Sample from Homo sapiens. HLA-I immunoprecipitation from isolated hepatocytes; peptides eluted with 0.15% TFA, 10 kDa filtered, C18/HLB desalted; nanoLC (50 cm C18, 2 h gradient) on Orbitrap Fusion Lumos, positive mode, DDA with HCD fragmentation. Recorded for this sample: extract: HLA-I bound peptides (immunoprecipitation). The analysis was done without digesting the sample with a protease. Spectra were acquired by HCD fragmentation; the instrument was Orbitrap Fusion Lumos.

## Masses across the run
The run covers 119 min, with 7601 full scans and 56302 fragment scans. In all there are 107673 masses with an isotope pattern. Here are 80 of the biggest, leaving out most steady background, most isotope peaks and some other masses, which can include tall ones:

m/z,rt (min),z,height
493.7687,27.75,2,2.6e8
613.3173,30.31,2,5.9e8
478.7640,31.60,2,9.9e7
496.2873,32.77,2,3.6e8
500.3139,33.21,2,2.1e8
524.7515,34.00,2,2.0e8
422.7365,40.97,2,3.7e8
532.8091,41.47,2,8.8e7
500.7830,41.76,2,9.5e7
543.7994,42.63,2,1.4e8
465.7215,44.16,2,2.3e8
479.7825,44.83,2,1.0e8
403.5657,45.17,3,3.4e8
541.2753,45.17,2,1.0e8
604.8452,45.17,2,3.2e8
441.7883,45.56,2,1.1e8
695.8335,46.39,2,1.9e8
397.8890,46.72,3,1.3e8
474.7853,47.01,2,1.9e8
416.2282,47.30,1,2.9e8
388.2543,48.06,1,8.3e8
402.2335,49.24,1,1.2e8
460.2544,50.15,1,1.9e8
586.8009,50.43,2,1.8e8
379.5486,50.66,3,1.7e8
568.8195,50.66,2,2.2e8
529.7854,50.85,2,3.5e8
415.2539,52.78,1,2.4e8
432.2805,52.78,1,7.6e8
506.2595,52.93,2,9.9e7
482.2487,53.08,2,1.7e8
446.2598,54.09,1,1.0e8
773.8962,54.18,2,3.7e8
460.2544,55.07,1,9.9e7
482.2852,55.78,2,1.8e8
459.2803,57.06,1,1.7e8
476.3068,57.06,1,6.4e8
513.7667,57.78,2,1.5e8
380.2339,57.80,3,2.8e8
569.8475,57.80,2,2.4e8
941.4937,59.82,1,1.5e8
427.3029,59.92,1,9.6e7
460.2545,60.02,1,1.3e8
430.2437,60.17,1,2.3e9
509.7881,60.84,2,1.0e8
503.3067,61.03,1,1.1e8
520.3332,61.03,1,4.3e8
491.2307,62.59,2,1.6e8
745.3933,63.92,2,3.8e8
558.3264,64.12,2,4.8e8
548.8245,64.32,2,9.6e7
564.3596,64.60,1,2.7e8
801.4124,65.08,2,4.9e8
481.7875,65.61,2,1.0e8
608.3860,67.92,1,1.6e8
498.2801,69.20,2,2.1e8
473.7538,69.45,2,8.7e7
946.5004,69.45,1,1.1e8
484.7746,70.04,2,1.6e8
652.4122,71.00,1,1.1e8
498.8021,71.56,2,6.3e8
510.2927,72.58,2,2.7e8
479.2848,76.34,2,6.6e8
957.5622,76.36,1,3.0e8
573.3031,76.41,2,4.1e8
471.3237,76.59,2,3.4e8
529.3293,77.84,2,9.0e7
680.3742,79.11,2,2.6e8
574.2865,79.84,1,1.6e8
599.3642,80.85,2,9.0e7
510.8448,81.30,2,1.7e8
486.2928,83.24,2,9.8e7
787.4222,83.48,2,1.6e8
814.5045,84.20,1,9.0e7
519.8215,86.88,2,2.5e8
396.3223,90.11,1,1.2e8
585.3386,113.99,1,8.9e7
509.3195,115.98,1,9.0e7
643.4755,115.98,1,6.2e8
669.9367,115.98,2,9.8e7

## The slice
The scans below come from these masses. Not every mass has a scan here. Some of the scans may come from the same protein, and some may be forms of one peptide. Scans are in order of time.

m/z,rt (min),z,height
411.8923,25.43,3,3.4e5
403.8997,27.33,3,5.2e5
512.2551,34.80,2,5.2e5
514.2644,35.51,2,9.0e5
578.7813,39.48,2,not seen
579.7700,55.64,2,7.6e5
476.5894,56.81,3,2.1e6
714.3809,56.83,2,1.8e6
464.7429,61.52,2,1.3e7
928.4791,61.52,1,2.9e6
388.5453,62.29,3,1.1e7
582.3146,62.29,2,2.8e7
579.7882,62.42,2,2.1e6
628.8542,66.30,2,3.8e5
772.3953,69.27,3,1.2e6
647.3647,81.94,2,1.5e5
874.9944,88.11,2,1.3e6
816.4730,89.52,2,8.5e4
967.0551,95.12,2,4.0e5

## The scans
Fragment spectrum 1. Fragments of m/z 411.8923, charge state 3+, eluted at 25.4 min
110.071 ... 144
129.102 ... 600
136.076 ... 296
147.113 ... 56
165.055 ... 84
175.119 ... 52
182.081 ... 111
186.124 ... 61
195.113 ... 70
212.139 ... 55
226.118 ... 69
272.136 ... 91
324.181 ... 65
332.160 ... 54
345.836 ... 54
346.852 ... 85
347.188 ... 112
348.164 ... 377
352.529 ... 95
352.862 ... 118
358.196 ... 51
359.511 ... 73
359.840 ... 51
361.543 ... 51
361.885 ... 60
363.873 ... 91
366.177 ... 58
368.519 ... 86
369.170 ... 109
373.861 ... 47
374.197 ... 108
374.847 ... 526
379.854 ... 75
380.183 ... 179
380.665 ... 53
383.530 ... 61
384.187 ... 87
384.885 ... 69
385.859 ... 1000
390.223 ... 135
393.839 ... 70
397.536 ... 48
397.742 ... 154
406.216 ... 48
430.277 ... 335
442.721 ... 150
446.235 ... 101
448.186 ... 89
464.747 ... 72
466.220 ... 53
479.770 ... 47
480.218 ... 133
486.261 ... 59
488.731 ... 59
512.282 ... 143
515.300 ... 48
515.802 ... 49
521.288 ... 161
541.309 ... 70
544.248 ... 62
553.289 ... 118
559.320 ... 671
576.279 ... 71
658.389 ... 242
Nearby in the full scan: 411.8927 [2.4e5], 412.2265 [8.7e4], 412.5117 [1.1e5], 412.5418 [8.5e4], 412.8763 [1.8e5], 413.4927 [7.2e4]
Ions assigned: [(212.139, "b2-64"), (384.187, "b4-64"), (406.216, "precursor-17^3"), (430.277, "y4"), (448.186, "b4"), (479.770, "y9^2"), (512.282, "b5-64"), (521.288, "y10-64^2"), (541.309, "y5-18"), (553.289, "y10^2"), (559.320, "y5"), (576.279, "b5"), (658.389, "y6")]
Ranked matches:
#1 KM(+15.99)GDKVEARAI (99%)
From: Pyruvate carboxylase, mitochondrial (PC, P11498)

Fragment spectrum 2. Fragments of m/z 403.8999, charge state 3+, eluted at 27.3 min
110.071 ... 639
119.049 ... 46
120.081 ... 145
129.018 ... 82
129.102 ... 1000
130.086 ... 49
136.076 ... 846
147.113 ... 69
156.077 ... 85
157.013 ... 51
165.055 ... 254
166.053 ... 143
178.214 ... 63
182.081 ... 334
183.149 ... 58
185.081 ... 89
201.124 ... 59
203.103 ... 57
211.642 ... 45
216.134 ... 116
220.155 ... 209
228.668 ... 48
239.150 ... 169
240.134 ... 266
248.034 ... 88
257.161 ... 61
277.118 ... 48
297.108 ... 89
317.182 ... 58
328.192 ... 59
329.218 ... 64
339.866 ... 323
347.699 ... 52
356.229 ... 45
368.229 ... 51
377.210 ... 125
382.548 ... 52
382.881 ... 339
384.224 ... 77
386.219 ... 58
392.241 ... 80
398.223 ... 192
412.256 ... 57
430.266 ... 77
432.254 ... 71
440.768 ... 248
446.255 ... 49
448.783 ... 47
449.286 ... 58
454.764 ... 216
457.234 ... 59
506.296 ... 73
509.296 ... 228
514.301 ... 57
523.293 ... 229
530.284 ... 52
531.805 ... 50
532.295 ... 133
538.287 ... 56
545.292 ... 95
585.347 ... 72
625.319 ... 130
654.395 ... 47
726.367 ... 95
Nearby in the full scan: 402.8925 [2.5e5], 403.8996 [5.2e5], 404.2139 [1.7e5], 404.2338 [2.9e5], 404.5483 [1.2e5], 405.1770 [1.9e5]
Ions assigned: [(120.081, "b2-18^2"), (136.076, "imm Y"), (182.081, "y1"), (239.150, "b2-18"), (240.134, "b2-17"), (257.161, "b2"), (297.108, "y2"), (317.182, "int. TSK"), (328.192, "b6-17^2"), (329.218, "int. KVT"), (356.229, "int. QKV"), (368.229, "b3-17"), (392.241, "b7-17^2"), (398.223, "precursor-17^3"), (430.266, "int. TSKI"), (448.783, "b8-17^2"), (506.296, "b9-17^2"), (532.295, "y9-18^2"), (538.287, "y4"), (625.319, "y5"), (654.395, "b6-18"), (726.367, "y6")]
Ranked matches:
#1 KQKVTSKIDY (99%)
From: Dedicator of cytokinesis protein 2 (DOCK2, Q92608)

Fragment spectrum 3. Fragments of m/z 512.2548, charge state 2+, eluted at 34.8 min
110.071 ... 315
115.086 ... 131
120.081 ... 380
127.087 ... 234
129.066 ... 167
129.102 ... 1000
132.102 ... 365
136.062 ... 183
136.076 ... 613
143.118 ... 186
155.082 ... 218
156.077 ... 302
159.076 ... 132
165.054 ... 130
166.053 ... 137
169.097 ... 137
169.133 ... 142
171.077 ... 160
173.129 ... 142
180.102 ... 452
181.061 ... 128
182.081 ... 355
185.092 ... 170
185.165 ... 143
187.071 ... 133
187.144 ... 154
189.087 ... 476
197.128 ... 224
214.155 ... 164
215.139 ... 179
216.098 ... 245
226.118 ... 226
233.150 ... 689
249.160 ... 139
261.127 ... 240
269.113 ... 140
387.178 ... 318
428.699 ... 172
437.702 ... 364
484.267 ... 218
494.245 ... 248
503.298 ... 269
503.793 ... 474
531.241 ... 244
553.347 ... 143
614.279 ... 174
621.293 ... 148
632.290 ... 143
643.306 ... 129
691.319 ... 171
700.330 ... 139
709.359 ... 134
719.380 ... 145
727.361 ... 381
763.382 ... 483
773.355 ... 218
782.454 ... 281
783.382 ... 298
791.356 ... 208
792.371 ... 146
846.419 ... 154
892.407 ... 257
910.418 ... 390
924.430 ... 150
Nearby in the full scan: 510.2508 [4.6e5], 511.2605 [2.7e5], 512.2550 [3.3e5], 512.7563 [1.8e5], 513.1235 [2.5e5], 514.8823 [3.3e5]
Ions assigned: [(132.102, "y1"), (197.128, "b2-64"), (215.139, "y2-18"), (233.150, "y2"), (261.127, "b2"), (387.178, "b7-18^2"), (437.702, "b8-18^2"), (727.361, "b7-64"), (763.382, "y7"), (773.355, "b7-18"), (791.356, "b7"), (846.419, "y8-64"), (892.407, "b8"), (910.418, "y8")]
Ranked matches:
#1 LM(+15.99)KEDGTTL (65%)
From: Dedicator of cytokinesis protein 2 (DOCK2, Q92608), if the peptide is right

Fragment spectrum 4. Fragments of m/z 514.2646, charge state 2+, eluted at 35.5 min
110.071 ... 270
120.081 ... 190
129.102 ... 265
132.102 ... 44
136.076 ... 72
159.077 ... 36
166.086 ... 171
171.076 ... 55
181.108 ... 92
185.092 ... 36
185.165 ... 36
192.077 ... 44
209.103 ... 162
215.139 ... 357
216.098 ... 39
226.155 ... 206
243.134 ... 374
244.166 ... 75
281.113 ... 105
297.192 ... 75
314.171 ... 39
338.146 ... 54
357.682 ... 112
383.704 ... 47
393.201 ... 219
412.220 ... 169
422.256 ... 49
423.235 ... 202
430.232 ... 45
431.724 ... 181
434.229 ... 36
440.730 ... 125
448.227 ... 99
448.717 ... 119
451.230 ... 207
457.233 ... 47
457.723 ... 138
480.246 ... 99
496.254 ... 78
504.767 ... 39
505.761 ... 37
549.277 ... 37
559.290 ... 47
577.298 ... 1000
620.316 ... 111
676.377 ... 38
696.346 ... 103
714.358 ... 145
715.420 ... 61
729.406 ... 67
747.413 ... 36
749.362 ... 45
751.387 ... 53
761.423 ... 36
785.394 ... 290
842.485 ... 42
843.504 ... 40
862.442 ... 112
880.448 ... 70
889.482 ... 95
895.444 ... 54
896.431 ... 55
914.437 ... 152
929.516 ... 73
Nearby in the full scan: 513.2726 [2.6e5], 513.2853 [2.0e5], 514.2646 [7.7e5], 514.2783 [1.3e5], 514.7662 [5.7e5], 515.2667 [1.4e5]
Ions assigned: [(110.071, "imm H"), (120.081, "imm F"), (166.086, "y1"), (181.108, "int. AH-28"), (209.103, "int. AH"), (215.139, "a2"), (226.155, "int. PK"), (243.134, "b2"), (281.113, "y2"), (297.192, "int. PKA"), (314.171, "b3"), (338.146, "int. EAH"), (357.682, "y6^2"), (393.201, "y7^2"), (412.220, "int. PKAD"), (423.235, "a4"), (431.724, "b8^2"), (448.717, "y8-18^2"), (451.230, "b4"), (457.723, "y8^2"), (480.246, "y4"), (559.290, "y5-18"), (577.298, "y5"), (676.377, "b6"), (696.346, "y6-18"), (714.358, "y6"), (729.406, "b7-18"), (747.413, "b7"), (785.394, "y7"), (862.442, "b8"), (896.431, "y8-18"), (914.437, "y8")]
Ranked matches:
#1 LEAHPKADF (99%)
From: Protein PRRC2C (PRRC2C, Q9Y520)

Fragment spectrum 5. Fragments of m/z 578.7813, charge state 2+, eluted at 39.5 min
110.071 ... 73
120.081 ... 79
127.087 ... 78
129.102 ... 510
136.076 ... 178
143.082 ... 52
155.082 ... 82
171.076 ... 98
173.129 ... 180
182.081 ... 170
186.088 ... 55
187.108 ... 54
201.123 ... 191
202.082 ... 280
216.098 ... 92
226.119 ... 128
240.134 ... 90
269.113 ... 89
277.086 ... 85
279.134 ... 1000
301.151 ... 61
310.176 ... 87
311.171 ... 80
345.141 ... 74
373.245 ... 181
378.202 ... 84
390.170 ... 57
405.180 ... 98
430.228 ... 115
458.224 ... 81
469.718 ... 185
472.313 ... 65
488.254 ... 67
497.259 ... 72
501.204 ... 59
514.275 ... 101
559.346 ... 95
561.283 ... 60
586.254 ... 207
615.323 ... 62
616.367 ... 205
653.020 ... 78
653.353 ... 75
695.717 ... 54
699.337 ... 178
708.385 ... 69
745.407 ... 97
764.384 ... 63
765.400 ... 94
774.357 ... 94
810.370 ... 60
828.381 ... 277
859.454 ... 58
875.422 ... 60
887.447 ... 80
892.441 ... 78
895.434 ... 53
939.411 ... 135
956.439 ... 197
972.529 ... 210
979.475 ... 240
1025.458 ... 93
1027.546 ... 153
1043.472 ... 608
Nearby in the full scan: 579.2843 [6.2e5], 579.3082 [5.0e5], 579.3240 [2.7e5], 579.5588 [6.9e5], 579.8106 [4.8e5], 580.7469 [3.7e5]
Ions assigned: [(136.076, "imm Y"), (173.129, "a2"), (182.081, "y1"), (201.123, "b2"), (310.176, "y2"), (311.171, "b3-18"), (345.141, "int. SQE"), (390.170, "int. EIM(+15.99)"), (405.180, "int. M(+15.99)EK"), (430.228, "a4"), (458.224, "b4"), (469.718, "y7-18^2"), (586.254, "y4"), (699.337, "y5"), (764.384, "y6-64"), (810.370, "y6-18"), (828.381, "y6"), (892.441, "y7-64"), (939.411, "y7-17"), (956.439, "y7"), (979.475, "y8-64"), (1025.458, "y8-18"), (1043.472, "y8")]
Ranked matches:
#1 ISQEIM(+15.99)EKY (65%)
#2 LSQELM(+15.99)EKY (35%)
The sequence fits with Ile and with Leu.
From: Complement factor H-related protein 2 (CFHR2, P36980) (or a close relative)

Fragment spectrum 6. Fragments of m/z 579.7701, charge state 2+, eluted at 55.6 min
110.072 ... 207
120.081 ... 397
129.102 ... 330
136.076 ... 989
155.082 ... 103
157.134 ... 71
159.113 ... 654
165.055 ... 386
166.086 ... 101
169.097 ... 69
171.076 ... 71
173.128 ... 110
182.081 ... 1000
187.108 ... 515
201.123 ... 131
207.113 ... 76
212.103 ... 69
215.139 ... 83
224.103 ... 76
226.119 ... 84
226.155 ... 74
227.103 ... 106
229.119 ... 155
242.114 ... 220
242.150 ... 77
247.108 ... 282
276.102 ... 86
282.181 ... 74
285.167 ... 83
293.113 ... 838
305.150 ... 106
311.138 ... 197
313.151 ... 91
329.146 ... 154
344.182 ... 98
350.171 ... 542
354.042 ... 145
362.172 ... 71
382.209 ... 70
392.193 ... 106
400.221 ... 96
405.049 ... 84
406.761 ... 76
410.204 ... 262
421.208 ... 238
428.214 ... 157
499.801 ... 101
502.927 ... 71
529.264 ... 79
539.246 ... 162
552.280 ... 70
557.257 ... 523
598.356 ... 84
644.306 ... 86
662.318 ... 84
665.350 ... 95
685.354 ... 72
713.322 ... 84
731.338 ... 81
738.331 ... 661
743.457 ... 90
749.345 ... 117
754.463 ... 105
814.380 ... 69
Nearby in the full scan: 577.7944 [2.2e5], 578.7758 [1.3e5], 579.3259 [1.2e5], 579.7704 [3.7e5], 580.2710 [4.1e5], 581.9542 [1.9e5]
Ions assigned: [(136.076, "imm Y"), (155.082, "int. PG"), (159.113, "a2"), (169.097, "b2-18"), (182.081, "y1"), (187.108, "b2"), (201.123, "int. VE-28"), (224.103, "int. PGS-18"), (226.119, "int. APG"), (229.119, "int. VE"), (242.114, "int. PGS"), (293.113, "y2-18"), (313.151, "int. APGS"), (329.146, "int. PGSS"), (350.171, "b3"), (421.208, "b4"), (428.214, "int. PGSSV"), (557.257, "int. PGSSVE"), (644.306, "b7-18"), (662.318, "b7"), (731.338, "b8-18"), (738.331, "y7"), (749.345, "b8")]
Ranked matches:
#1 SVYAPGSSVEY (99%)
From: Complement factor H-related protein 2 (CFHR2, P36980)

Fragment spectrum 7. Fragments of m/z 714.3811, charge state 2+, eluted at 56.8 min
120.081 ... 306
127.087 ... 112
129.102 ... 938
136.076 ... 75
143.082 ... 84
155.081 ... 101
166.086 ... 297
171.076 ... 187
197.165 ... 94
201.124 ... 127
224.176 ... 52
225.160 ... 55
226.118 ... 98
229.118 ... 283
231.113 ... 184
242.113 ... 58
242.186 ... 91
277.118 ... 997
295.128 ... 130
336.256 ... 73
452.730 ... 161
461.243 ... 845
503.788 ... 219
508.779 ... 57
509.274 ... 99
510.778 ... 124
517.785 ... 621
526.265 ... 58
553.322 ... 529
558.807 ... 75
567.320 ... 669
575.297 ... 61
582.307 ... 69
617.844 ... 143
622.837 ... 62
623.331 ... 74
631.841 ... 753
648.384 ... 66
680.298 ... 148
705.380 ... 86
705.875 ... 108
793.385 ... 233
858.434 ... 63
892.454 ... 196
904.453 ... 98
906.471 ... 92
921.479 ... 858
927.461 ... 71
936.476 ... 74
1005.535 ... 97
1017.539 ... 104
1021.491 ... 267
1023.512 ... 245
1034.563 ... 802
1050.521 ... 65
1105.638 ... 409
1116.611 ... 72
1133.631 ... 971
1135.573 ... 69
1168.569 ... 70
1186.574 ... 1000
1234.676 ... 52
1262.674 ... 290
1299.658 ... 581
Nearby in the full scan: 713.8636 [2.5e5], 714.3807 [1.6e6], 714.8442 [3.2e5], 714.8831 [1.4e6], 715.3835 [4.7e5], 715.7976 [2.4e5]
Ions assigned: [(120.081, "imm F"), (136.076, "imm Y"), (166.086, "y1"), (201.124, "int. DI-28"), (224.176, "b2-18"), (225.160, "b2-17"), (229.118, "int. DI"), (242.186, "b2"), (277.118, "y2-18"), (295.128, "y2"), (452.730, "b8-17^2"), (461.243, "b8^2"), (508.779, "b9-18^2"), (509.274, "b9-17^2"), (517.785, "b9^2"), (558.807, "b10-17^2"), (567.320, "b10^2"), (622.837, "b11-18^2"), (623.331, "b11-17^2"), (631.841, "b11^2"), (648.384, "b5"), (705.380, "precursor-18^2"), (705.875, "precursor-18^2 13C"), (904.453, "b8-17"), (921.479, "b8"), (936.476, "y8"), (1017.539, "b9-17"), (1023.512, "y9"), (1034.563, "b9"), (1105.638, "a10"), (1116.611, "b10-17"), (1133.631, "b10"), (1168.569, "y10-18"), (1186.574, "y10"), (1234.676, "a11"), (1262.674, "b11"), (1299.658, "y11")]
Ranked matches:
#1 KLYSRTGDIVEF (99%)
From: Complement factor H-related protein 2 (CFHR2, P36980)

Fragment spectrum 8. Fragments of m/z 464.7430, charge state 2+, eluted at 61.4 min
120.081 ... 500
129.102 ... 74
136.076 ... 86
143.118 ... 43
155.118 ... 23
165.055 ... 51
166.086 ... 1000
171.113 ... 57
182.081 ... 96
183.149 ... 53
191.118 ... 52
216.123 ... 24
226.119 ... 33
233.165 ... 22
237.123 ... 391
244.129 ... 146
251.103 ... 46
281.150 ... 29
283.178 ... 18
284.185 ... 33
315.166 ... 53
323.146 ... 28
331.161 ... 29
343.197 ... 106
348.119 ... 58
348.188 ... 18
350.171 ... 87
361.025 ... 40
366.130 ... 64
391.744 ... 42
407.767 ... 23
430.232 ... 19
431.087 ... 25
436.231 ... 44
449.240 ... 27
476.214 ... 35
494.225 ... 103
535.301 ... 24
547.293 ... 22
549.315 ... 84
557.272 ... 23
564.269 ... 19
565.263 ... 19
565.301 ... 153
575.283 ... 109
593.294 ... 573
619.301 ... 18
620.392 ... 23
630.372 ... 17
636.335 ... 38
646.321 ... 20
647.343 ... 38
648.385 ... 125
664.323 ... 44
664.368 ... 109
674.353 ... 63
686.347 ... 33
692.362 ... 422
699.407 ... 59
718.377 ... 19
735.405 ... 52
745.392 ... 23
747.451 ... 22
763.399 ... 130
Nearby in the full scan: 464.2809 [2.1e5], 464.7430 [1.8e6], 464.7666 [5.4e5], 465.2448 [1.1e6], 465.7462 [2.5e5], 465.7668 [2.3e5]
Ions assigned: [(120.081, "imm F"), (136.076, "imm Y"), (143.118, "int. VA-28"), (166.086, "y1"), (171.113, "int. VA"), (226.119, "b2-18"), (237.123, "y2"), (244.129, "b2"), (251.103, "int. SY"), (331.161, "b3"), (348.119, "int. DSY-18"), (350.171, "int. SYV"), (366.130, "int. DSY"), (449.240, "int. SYVV"), (476.214, "b4-18"), (494.225, "b4"), (565.301, "a5"), (575.283, "b5-18"), (593.294, "b5"), (664.368, "a6"), (674.353, "b6-18"), (692.362, "b6"), (735.405, "a7"), (745.392, "b7-18"), (763.399, "b7")]
Ranked matches:
#1 KDSYVVAF (99%)
From: RNA-binding protein RO60 (RO60, P10155)

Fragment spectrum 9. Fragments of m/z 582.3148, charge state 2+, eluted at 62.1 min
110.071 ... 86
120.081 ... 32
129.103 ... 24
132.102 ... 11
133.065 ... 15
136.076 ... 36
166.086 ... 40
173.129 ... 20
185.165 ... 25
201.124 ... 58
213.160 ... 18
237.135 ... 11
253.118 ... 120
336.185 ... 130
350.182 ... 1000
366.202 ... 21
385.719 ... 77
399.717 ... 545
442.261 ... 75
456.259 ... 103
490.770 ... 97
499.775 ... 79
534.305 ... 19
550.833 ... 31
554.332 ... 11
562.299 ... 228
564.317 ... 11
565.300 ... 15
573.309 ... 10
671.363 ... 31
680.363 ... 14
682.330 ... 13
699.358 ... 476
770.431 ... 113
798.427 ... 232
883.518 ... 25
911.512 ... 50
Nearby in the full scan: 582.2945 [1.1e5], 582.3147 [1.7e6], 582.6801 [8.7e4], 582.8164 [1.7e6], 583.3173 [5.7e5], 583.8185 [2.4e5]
Ions assigned: [(110.071, "imm H"), (120.081, "imm F"), (136.076, "imm Y"), (166.086, "y1"), (173.129, "int. IS-28"), (185.165, "int. VI-28"), (201.124, "int. IS"), (213.160, "int. VI"), (237.135, "int. HV"), (253.118, "y2"), (350.182, "b5^2"), (366.202, "y3"), (399.717, "b6^2"), (456.259, "b7^2"), (490.770, "b8-18^2"), (499.775, "b8^2"), (534.305, "a4"), (562.299, "b4"), (573.309, "precursor-18^2"), (671.363, "a5"), (682.330, "b5-17"), (699.358, "b5"), (770.431, "a6"), (798.427, "b6"), (883.518, "a7"), (911.512, "b7")]
Ranked matches:
#1 RELYHVISF (99%)
From: DNA-directed RNA polymerase II subunit RPB1 (POLR2A, P24928)

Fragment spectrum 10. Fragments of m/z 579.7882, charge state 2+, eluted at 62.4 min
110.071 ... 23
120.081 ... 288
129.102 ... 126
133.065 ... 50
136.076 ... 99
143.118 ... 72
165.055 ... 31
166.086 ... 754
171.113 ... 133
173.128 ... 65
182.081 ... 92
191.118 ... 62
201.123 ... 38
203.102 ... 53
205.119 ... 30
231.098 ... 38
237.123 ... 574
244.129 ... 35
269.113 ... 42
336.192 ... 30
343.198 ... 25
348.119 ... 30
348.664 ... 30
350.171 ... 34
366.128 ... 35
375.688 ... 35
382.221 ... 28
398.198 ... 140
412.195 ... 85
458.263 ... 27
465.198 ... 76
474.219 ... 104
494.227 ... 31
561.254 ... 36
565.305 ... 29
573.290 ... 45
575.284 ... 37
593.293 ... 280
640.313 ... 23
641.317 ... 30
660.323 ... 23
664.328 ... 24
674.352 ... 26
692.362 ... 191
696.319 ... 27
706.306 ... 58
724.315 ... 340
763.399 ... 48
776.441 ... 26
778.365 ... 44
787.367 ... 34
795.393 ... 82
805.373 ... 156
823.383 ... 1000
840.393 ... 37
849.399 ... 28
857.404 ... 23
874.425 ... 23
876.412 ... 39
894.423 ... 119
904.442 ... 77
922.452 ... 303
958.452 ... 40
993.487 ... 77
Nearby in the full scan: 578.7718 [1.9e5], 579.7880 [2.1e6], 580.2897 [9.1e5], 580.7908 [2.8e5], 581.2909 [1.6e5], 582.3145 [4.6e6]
Compared with scan 8, this peptide measures about 230.09 Da heavier. Recurring here: scan 8's y1 and y2. Shifted by that mass: that scan's b2 to 474.219 (b4 here), b3 to 561.254 (b5 here), b4 to 724.315 (b6 here), b5 to 823.383 (b7 here), b6 to 922.452 (b8 here).
Ions assigned: [(120.081, "imm F"), (136.076, "imm Y"), (143.118, "int. VA-28"), (166.086, "y1"), (171.113, "int. VA"), (203.102, "a2"), (231.098, "b2"), (237.123, "y2"), (244.129, "int. KD"), (336.192, "y3"), (348.119, "int. DSY-18"), (350.171, "int. SYV"), (366.128, "int. DSY"), (412.195, "b7^2"), (465.198, "int. DSYV"), (474.219, "b4"), (494.227, "int. KDSY"), (561.254, "b5"), (696.319, "a6"), (706.306, "b6-18"), (724.315, "b6"), (795.393, "a7"), (805.373, "b7-18"), (823.383, "b7"), (904.442, "b8-18"), (922.452, "b8"), (993.487, "b9")]
Ranked matches:
#1 TEKDSYVVAF (99%)
From: RNA-binding protein RO60 (RO60, P10155)

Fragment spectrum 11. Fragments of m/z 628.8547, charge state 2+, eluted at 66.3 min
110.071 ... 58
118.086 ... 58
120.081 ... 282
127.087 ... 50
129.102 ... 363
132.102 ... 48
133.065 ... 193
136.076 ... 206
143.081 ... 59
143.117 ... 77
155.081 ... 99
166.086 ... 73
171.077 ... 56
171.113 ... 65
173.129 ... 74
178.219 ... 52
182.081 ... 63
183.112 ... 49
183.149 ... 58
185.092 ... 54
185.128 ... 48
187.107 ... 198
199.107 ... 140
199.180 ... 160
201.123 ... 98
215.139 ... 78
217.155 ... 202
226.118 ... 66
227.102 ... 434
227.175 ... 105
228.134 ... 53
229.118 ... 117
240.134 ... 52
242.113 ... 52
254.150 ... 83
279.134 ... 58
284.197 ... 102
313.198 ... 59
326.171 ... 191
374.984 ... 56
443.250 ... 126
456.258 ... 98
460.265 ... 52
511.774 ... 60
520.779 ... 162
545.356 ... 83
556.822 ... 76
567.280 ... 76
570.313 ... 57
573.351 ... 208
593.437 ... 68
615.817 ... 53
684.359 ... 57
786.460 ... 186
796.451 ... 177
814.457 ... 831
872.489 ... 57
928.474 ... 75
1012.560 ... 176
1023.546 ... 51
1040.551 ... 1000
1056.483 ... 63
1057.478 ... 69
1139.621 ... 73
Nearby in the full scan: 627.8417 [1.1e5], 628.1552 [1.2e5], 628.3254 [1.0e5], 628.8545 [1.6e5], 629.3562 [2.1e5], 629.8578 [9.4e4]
Ions assigned: [(118.086, "y1"), (120.081, "imm F"), (127.087, "int. GP-28"), (129.102, "a2"), (143.117, "int. IG-28"), (155.081, "int. GP"), (171.113, "int. IG"), (185.092, "int. PS"), (199.107, "int. PE-28"), (201.123, "int. EV-28"), (217.155, "y2"), (227.102, "int. PE"), (229.118, "int. EV"), (242.113, "int. GPS"), (313.198, "b3"), (326.171, "int. PEV"), (443.250, "y4"), (456.258, "b9^2"), (460.265, "b4"), (511.774, "b10-18^2"), (520.779, "b10^2"), (545.356, "a5"), (570.313, "b11^2"), (573.351, "b5"), (684.359, "y7"), (786.460, "a8"), (796.451, "b8-18"), (814.457, "b8"), (1012.560, "a10"), (1040.551, "b10"), (1139.621, "b11")]
Ranked matches:
#1 GVRFIGPSPEVV (99%)
From: Pyruvate carboxylase, mitochondrial (PC, P11498)

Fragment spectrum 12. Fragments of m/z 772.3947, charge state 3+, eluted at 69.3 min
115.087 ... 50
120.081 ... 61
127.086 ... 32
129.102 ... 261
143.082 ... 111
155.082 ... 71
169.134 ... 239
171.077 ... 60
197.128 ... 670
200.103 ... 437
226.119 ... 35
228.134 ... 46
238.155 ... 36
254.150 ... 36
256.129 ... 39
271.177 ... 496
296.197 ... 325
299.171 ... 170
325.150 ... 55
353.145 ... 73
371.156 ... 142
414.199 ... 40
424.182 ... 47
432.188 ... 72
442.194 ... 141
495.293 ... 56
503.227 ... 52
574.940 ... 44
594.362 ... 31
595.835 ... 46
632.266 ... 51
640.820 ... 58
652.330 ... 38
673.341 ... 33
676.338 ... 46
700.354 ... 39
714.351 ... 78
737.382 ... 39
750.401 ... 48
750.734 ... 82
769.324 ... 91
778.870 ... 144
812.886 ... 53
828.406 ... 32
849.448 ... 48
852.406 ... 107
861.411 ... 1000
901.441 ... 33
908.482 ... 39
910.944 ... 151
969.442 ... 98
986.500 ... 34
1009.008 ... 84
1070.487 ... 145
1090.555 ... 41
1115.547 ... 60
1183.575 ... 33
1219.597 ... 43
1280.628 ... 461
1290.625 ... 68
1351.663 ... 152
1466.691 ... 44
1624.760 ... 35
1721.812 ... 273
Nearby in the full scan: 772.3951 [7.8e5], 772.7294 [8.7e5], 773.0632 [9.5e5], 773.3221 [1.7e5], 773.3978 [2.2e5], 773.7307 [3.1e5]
Ions assigned: [(115.087, "a2"), (120.081, "imm F"), (127.086, "int. PG-28"), (143.082, "b2"), (155.082, "int. PG"), (169.134, "int. VP-28"), (197.128, "int. VP"), (200.103, "b3"), (228.134, "int. AGV"), (254.150, "int. GVP"), (256.129, "int. PGT"), (271.177, "a4"), (296.197, "int. VPV"), (299.171, "b4"), (371.156, "int. PGTD"), (432.188, "y3"), (442.194, "int. PGTDA"), (495.293, "b6"), (503.227, "y4"), (594.362, "b7"), (632.266, "y5"), (640.820, "y11^2"), (676.338, "y12^2"), (769.324, "y6"), (812.886, "y15^2"), (852.406, "y16-18^2"), (861.411, "y16^2"), (910.944, "y17^2"), (969.442, "y8"), (1009.008, "y19^2"), (1070.487, "y9"), (1183.575, "y10"), (1280.628, "y11"), (1351.663, "y12"), (1466.691, "y13"), (1624.760, "y15"), (1721.812, "y16")]
Ranked matches:
#1 AAGVPVVPGTDAPITSLHEAHEF (99%)
From: Pyruvate carboxylase, mitochondrial (PC, P11498)

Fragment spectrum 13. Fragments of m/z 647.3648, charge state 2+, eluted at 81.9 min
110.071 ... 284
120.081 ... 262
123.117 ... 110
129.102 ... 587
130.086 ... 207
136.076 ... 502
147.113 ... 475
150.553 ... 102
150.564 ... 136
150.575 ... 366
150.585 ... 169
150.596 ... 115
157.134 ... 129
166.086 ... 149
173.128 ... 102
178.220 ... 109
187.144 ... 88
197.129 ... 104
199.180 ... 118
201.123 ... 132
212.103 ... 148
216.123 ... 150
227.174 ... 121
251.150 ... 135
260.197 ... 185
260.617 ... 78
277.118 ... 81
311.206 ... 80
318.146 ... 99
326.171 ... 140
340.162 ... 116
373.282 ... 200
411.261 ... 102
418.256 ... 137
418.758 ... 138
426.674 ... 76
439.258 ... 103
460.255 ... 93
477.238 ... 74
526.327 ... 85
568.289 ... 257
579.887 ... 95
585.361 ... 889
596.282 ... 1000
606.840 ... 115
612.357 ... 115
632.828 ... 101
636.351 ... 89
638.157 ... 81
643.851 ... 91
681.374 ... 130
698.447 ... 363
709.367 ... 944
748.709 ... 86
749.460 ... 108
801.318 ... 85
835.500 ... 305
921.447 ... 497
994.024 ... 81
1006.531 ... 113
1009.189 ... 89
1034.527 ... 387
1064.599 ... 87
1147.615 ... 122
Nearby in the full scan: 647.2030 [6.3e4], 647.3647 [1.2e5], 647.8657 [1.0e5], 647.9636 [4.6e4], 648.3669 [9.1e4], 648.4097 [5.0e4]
Ions assigned: [(110.071, "imm H"), (129.102, "y1-18"), (130.086, "y1-17"), (136.076, "imm Y"), (147.113, "y1"), (199.180, "int. II-28"), (227.174, "int. II"), (251.150, "int. LH"), (260.197, "y2"), (318.146, "a3"), (326.171, "int. IPD"), (373.282, "y3"), (418.256, "y7^2"), (418.758, "y7^2 13C"), (439.258, "int. IPDI"), (568.289, "a5"), (585.361, "y5"), (596.282, "b5"), (681.374, "a6"), (698.447, "y6"), (709.367, "b6"), (835.500, "y7"), (921.447, "b8"), (1006.531, "a9"), (1034.527, "b9"), (1147.615, "b10")]
Ranked matches:
#1 (-17.03)-QAYLHIPDIIK (99%)
From: Pyruvate carboxylase, mitochondrial (PC, P11498)

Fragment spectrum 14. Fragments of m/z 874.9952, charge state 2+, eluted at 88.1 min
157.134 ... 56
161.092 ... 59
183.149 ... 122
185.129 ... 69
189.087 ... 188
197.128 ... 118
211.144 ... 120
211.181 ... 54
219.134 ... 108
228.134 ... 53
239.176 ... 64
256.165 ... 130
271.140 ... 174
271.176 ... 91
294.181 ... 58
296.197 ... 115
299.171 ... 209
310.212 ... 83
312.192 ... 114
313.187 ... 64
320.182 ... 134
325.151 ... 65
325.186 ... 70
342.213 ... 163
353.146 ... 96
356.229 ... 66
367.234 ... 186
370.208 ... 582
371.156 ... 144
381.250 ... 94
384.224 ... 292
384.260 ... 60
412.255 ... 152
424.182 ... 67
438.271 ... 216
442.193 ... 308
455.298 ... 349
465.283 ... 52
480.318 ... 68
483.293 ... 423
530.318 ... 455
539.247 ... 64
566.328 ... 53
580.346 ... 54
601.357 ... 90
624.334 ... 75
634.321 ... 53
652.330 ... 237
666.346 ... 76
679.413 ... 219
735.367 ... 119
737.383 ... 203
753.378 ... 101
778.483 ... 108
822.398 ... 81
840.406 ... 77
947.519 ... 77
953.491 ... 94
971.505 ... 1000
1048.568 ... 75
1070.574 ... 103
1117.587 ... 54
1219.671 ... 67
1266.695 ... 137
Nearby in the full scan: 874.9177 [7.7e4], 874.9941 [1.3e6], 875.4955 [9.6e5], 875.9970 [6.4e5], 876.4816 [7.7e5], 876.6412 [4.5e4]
Ions assigned: [(157.134, "a2"), (185.129, "b2"), (219.134, "y2"), (228.134, "int. AGV"), (256.165, "b3"), (294.181, "int. PIT-18"), (296.197, "int. VPV"), (299.171, "int. AAGV"), (312.192, "int. PIT"), (313.187, "int. IAAG"), (320.182, "y3"), (325.186, "int. AGVP"), (356.229, "a5"), (371.156, "int. PGTD"), (384.224, "b5"), (442.193, "int. PGTDA"), (455.298, "a6"), (465.283, "b6-18"), (483.293, "b6"), (530.318, "y5"), (539.247, "int. PGTDAP"), (580.346, "b7"), (601.357, "y6"), (679.413, "b8"), (778.483, "b9"), (953.491, "y10-18"), (971.505, "y10"), (1070.574, "y11"), (1219.671, "b14"), (1266.695, "y13")]
Ranked matches:
#1 AIAAGVPVVPGTDAPITSL (99%)
From: Pyruvate carboxylase, mitochondrial (PC, P11498)

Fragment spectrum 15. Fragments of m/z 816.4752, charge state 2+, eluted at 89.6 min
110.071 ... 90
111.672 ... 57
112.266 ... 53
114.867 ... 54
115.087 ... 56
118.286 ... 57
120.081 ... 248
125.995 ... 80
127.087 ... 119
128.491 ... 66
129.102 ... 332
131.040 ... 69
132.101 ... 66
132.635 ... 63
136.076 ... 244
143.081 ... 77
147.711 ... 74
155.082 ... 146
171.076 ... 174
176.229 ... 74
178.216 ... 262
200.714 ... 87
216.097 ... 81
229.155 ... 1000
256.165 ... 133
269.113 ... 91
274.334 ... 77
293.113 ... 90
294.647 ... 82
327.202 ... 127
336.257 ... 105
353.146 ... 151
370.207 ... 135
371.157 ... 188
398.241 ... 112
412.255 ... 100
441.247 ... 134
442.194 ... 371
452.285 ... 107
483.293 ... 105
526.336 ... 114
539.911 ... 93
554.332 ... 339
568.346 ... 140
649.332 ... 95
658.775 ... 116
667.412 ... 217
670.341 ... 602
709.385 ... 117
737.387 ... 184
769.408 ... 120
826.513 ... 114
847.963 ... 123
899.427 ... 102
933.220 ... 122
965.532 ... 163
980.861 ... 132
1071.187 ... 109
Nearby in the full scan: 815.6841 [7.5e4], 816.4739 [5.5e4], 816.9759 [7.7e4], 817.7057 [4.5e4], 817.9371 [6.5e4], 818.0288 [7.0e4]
Ions assigned: [(132.101, "y1"), (229.155, "y2"), (256.165, "b3"), (327.202, "int. AIAA"), (371.157, "int. PGTD"), (442.194, "int. PGTDA"), (568.346, "b7"), (667.412, "b8"), (670.341, "y7"), (769.408, "y8"), (965.532, "y10")]
Ranked matches:
#1 AIAIAAGVPVVPGTDAPI (90%)
From: Pyruvate carboxylase, mitochondrial (PC, P11498)

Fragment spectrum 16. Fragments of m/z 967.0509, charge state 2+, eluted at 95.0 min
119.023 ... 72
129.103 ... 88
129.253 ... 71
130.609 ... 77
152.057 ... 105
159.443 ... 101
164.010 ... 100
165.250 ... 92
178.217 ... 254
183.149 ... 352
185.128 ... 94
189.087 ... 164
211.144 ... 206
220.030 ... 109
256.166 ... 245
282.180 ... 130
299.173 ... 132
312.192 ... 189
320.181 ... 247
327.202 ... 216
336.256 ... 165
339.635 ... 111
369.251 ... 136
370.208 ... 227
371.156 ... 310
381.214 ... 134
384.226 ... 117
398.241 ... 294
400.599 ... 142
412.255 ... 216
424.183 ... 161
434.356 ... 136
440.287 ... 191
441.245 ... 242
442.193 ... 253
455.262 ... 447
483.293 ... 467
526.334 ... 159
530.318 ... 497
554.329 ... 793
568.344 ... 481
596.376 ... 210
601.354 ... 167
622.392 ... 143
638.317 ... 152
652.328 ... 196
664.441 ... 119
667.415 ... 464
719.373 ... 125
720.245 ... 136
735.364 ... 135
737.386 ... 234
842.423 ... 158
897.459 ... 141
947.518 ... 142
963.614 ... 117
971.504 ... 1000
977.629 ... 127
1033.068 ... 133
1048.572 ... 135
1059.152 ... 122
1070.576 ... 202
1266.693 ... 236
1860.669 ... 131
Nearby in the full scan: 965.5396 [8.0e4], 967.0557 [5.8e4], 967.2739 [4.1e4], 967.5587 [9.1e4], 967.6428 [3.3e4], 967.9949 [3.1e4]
Compared with scan 14, this peptide measures about 184.11 Da heavier. Recurring here: scan 14's b2, b3, y3, y5, y6, y10, y11 and y13. Moved by the same mass: scan 14's b5 to 568.344 (b7 here), b6 to 667.415 (b8 here).
Ions assigned: [(185.128, "b2"), (256.166, "b3"), (282.180, "int. API"), (299.173, "int. AAGV"), (312.192, "int. PIT"), (320.181, "y3"), (327.202, "int. AIAA"), (369.251, "b4"), (371.156, "int. PGTD"), (440.287, "b5"), (442.193, "int. PGTDA"), (530.318, "y5"), (568.344, "b7"), (601.354, "y6"), (667.415, "b8"), (971.504, "y10"), (1070.576, "y11"), (1266.693, "y13")]
Ranked matches:
#1 AIAIAAGVPVVPGTDAPITSL (99%)
From: Pyruvate carboxylase, mitochondrial (PC, P11498)

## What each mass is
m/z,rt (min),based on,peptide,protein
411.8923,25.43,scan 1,KM(+15.99)GDKVEARAI,PC
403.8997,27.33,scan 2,KQKVTSKIDY,DOCK2
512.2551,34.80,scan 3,LM(+15.99)KEDGTTL (uncertain),"DOCK2, if the peptide is right"
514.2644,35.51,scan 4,LEAHPKADF,PRRC2C
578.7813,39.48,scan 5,ISQEIM(+15.99)EKY (I or L uncertain),CFHR2 (or a close relative)
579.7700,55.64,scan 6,SVYAPGSSVEY,CFHR2
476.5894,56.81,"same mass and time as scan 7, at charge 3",KLYSRTGDIVEF,CFHR2
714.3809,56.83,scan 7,KLYSRTGDIVEF,CFHR2
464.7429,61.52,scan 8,KDSYVVAF,RO60
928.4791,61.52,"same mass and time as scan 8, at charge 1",KDSYVVAF,RO60
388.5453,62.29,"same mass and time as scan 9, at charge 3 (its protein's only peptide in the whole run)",RELYHVISF,POLR2A (rests on one peptide)
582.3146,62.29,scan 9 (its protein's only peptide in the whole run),RELYHVISF,POLR2A (rests on one peptide)
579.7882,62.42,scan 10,TEKDSYVVAF,RO60
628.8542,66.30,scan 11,GVRFIGPSPEVV,PC
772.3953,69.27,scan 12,AAGVPVVPGTDAPITSLHEAHEF,PC
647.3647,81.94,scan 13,(-17.03)-QAYLHIPDIIK,PC
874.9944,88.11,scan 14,AIAAGVPVVPGTDAPITSL,PC
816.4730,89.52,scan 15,AIAIAAGVPVVPGTDAPI,PC
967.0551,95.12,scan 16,AIAIAAGVPVVPGTDAPITSL,PC

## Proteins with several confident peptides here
- Scans 1, 11, 12, 13, 14, 15 and 16: 7 peptides of Pyruvate carboxylase, mitochondrial (PC, P11498). These scans cover residues 94-104, 135-146 and 148-183 of its 1178 residues.
- Scans 5, 6 and 7: 3 peptides of Complement factor H-related protein 2 (CFHR2, P36980). These scans cover residues 166-176, 209-217 and 228-239 of its 270 residues. 1 of the peptides could also come from a close relative.
- Scans 8 and 10: 2 peptides of RNA-binding protein RO60 (RO60, P10155). These scans cover residues 406-415 of its 538 residues.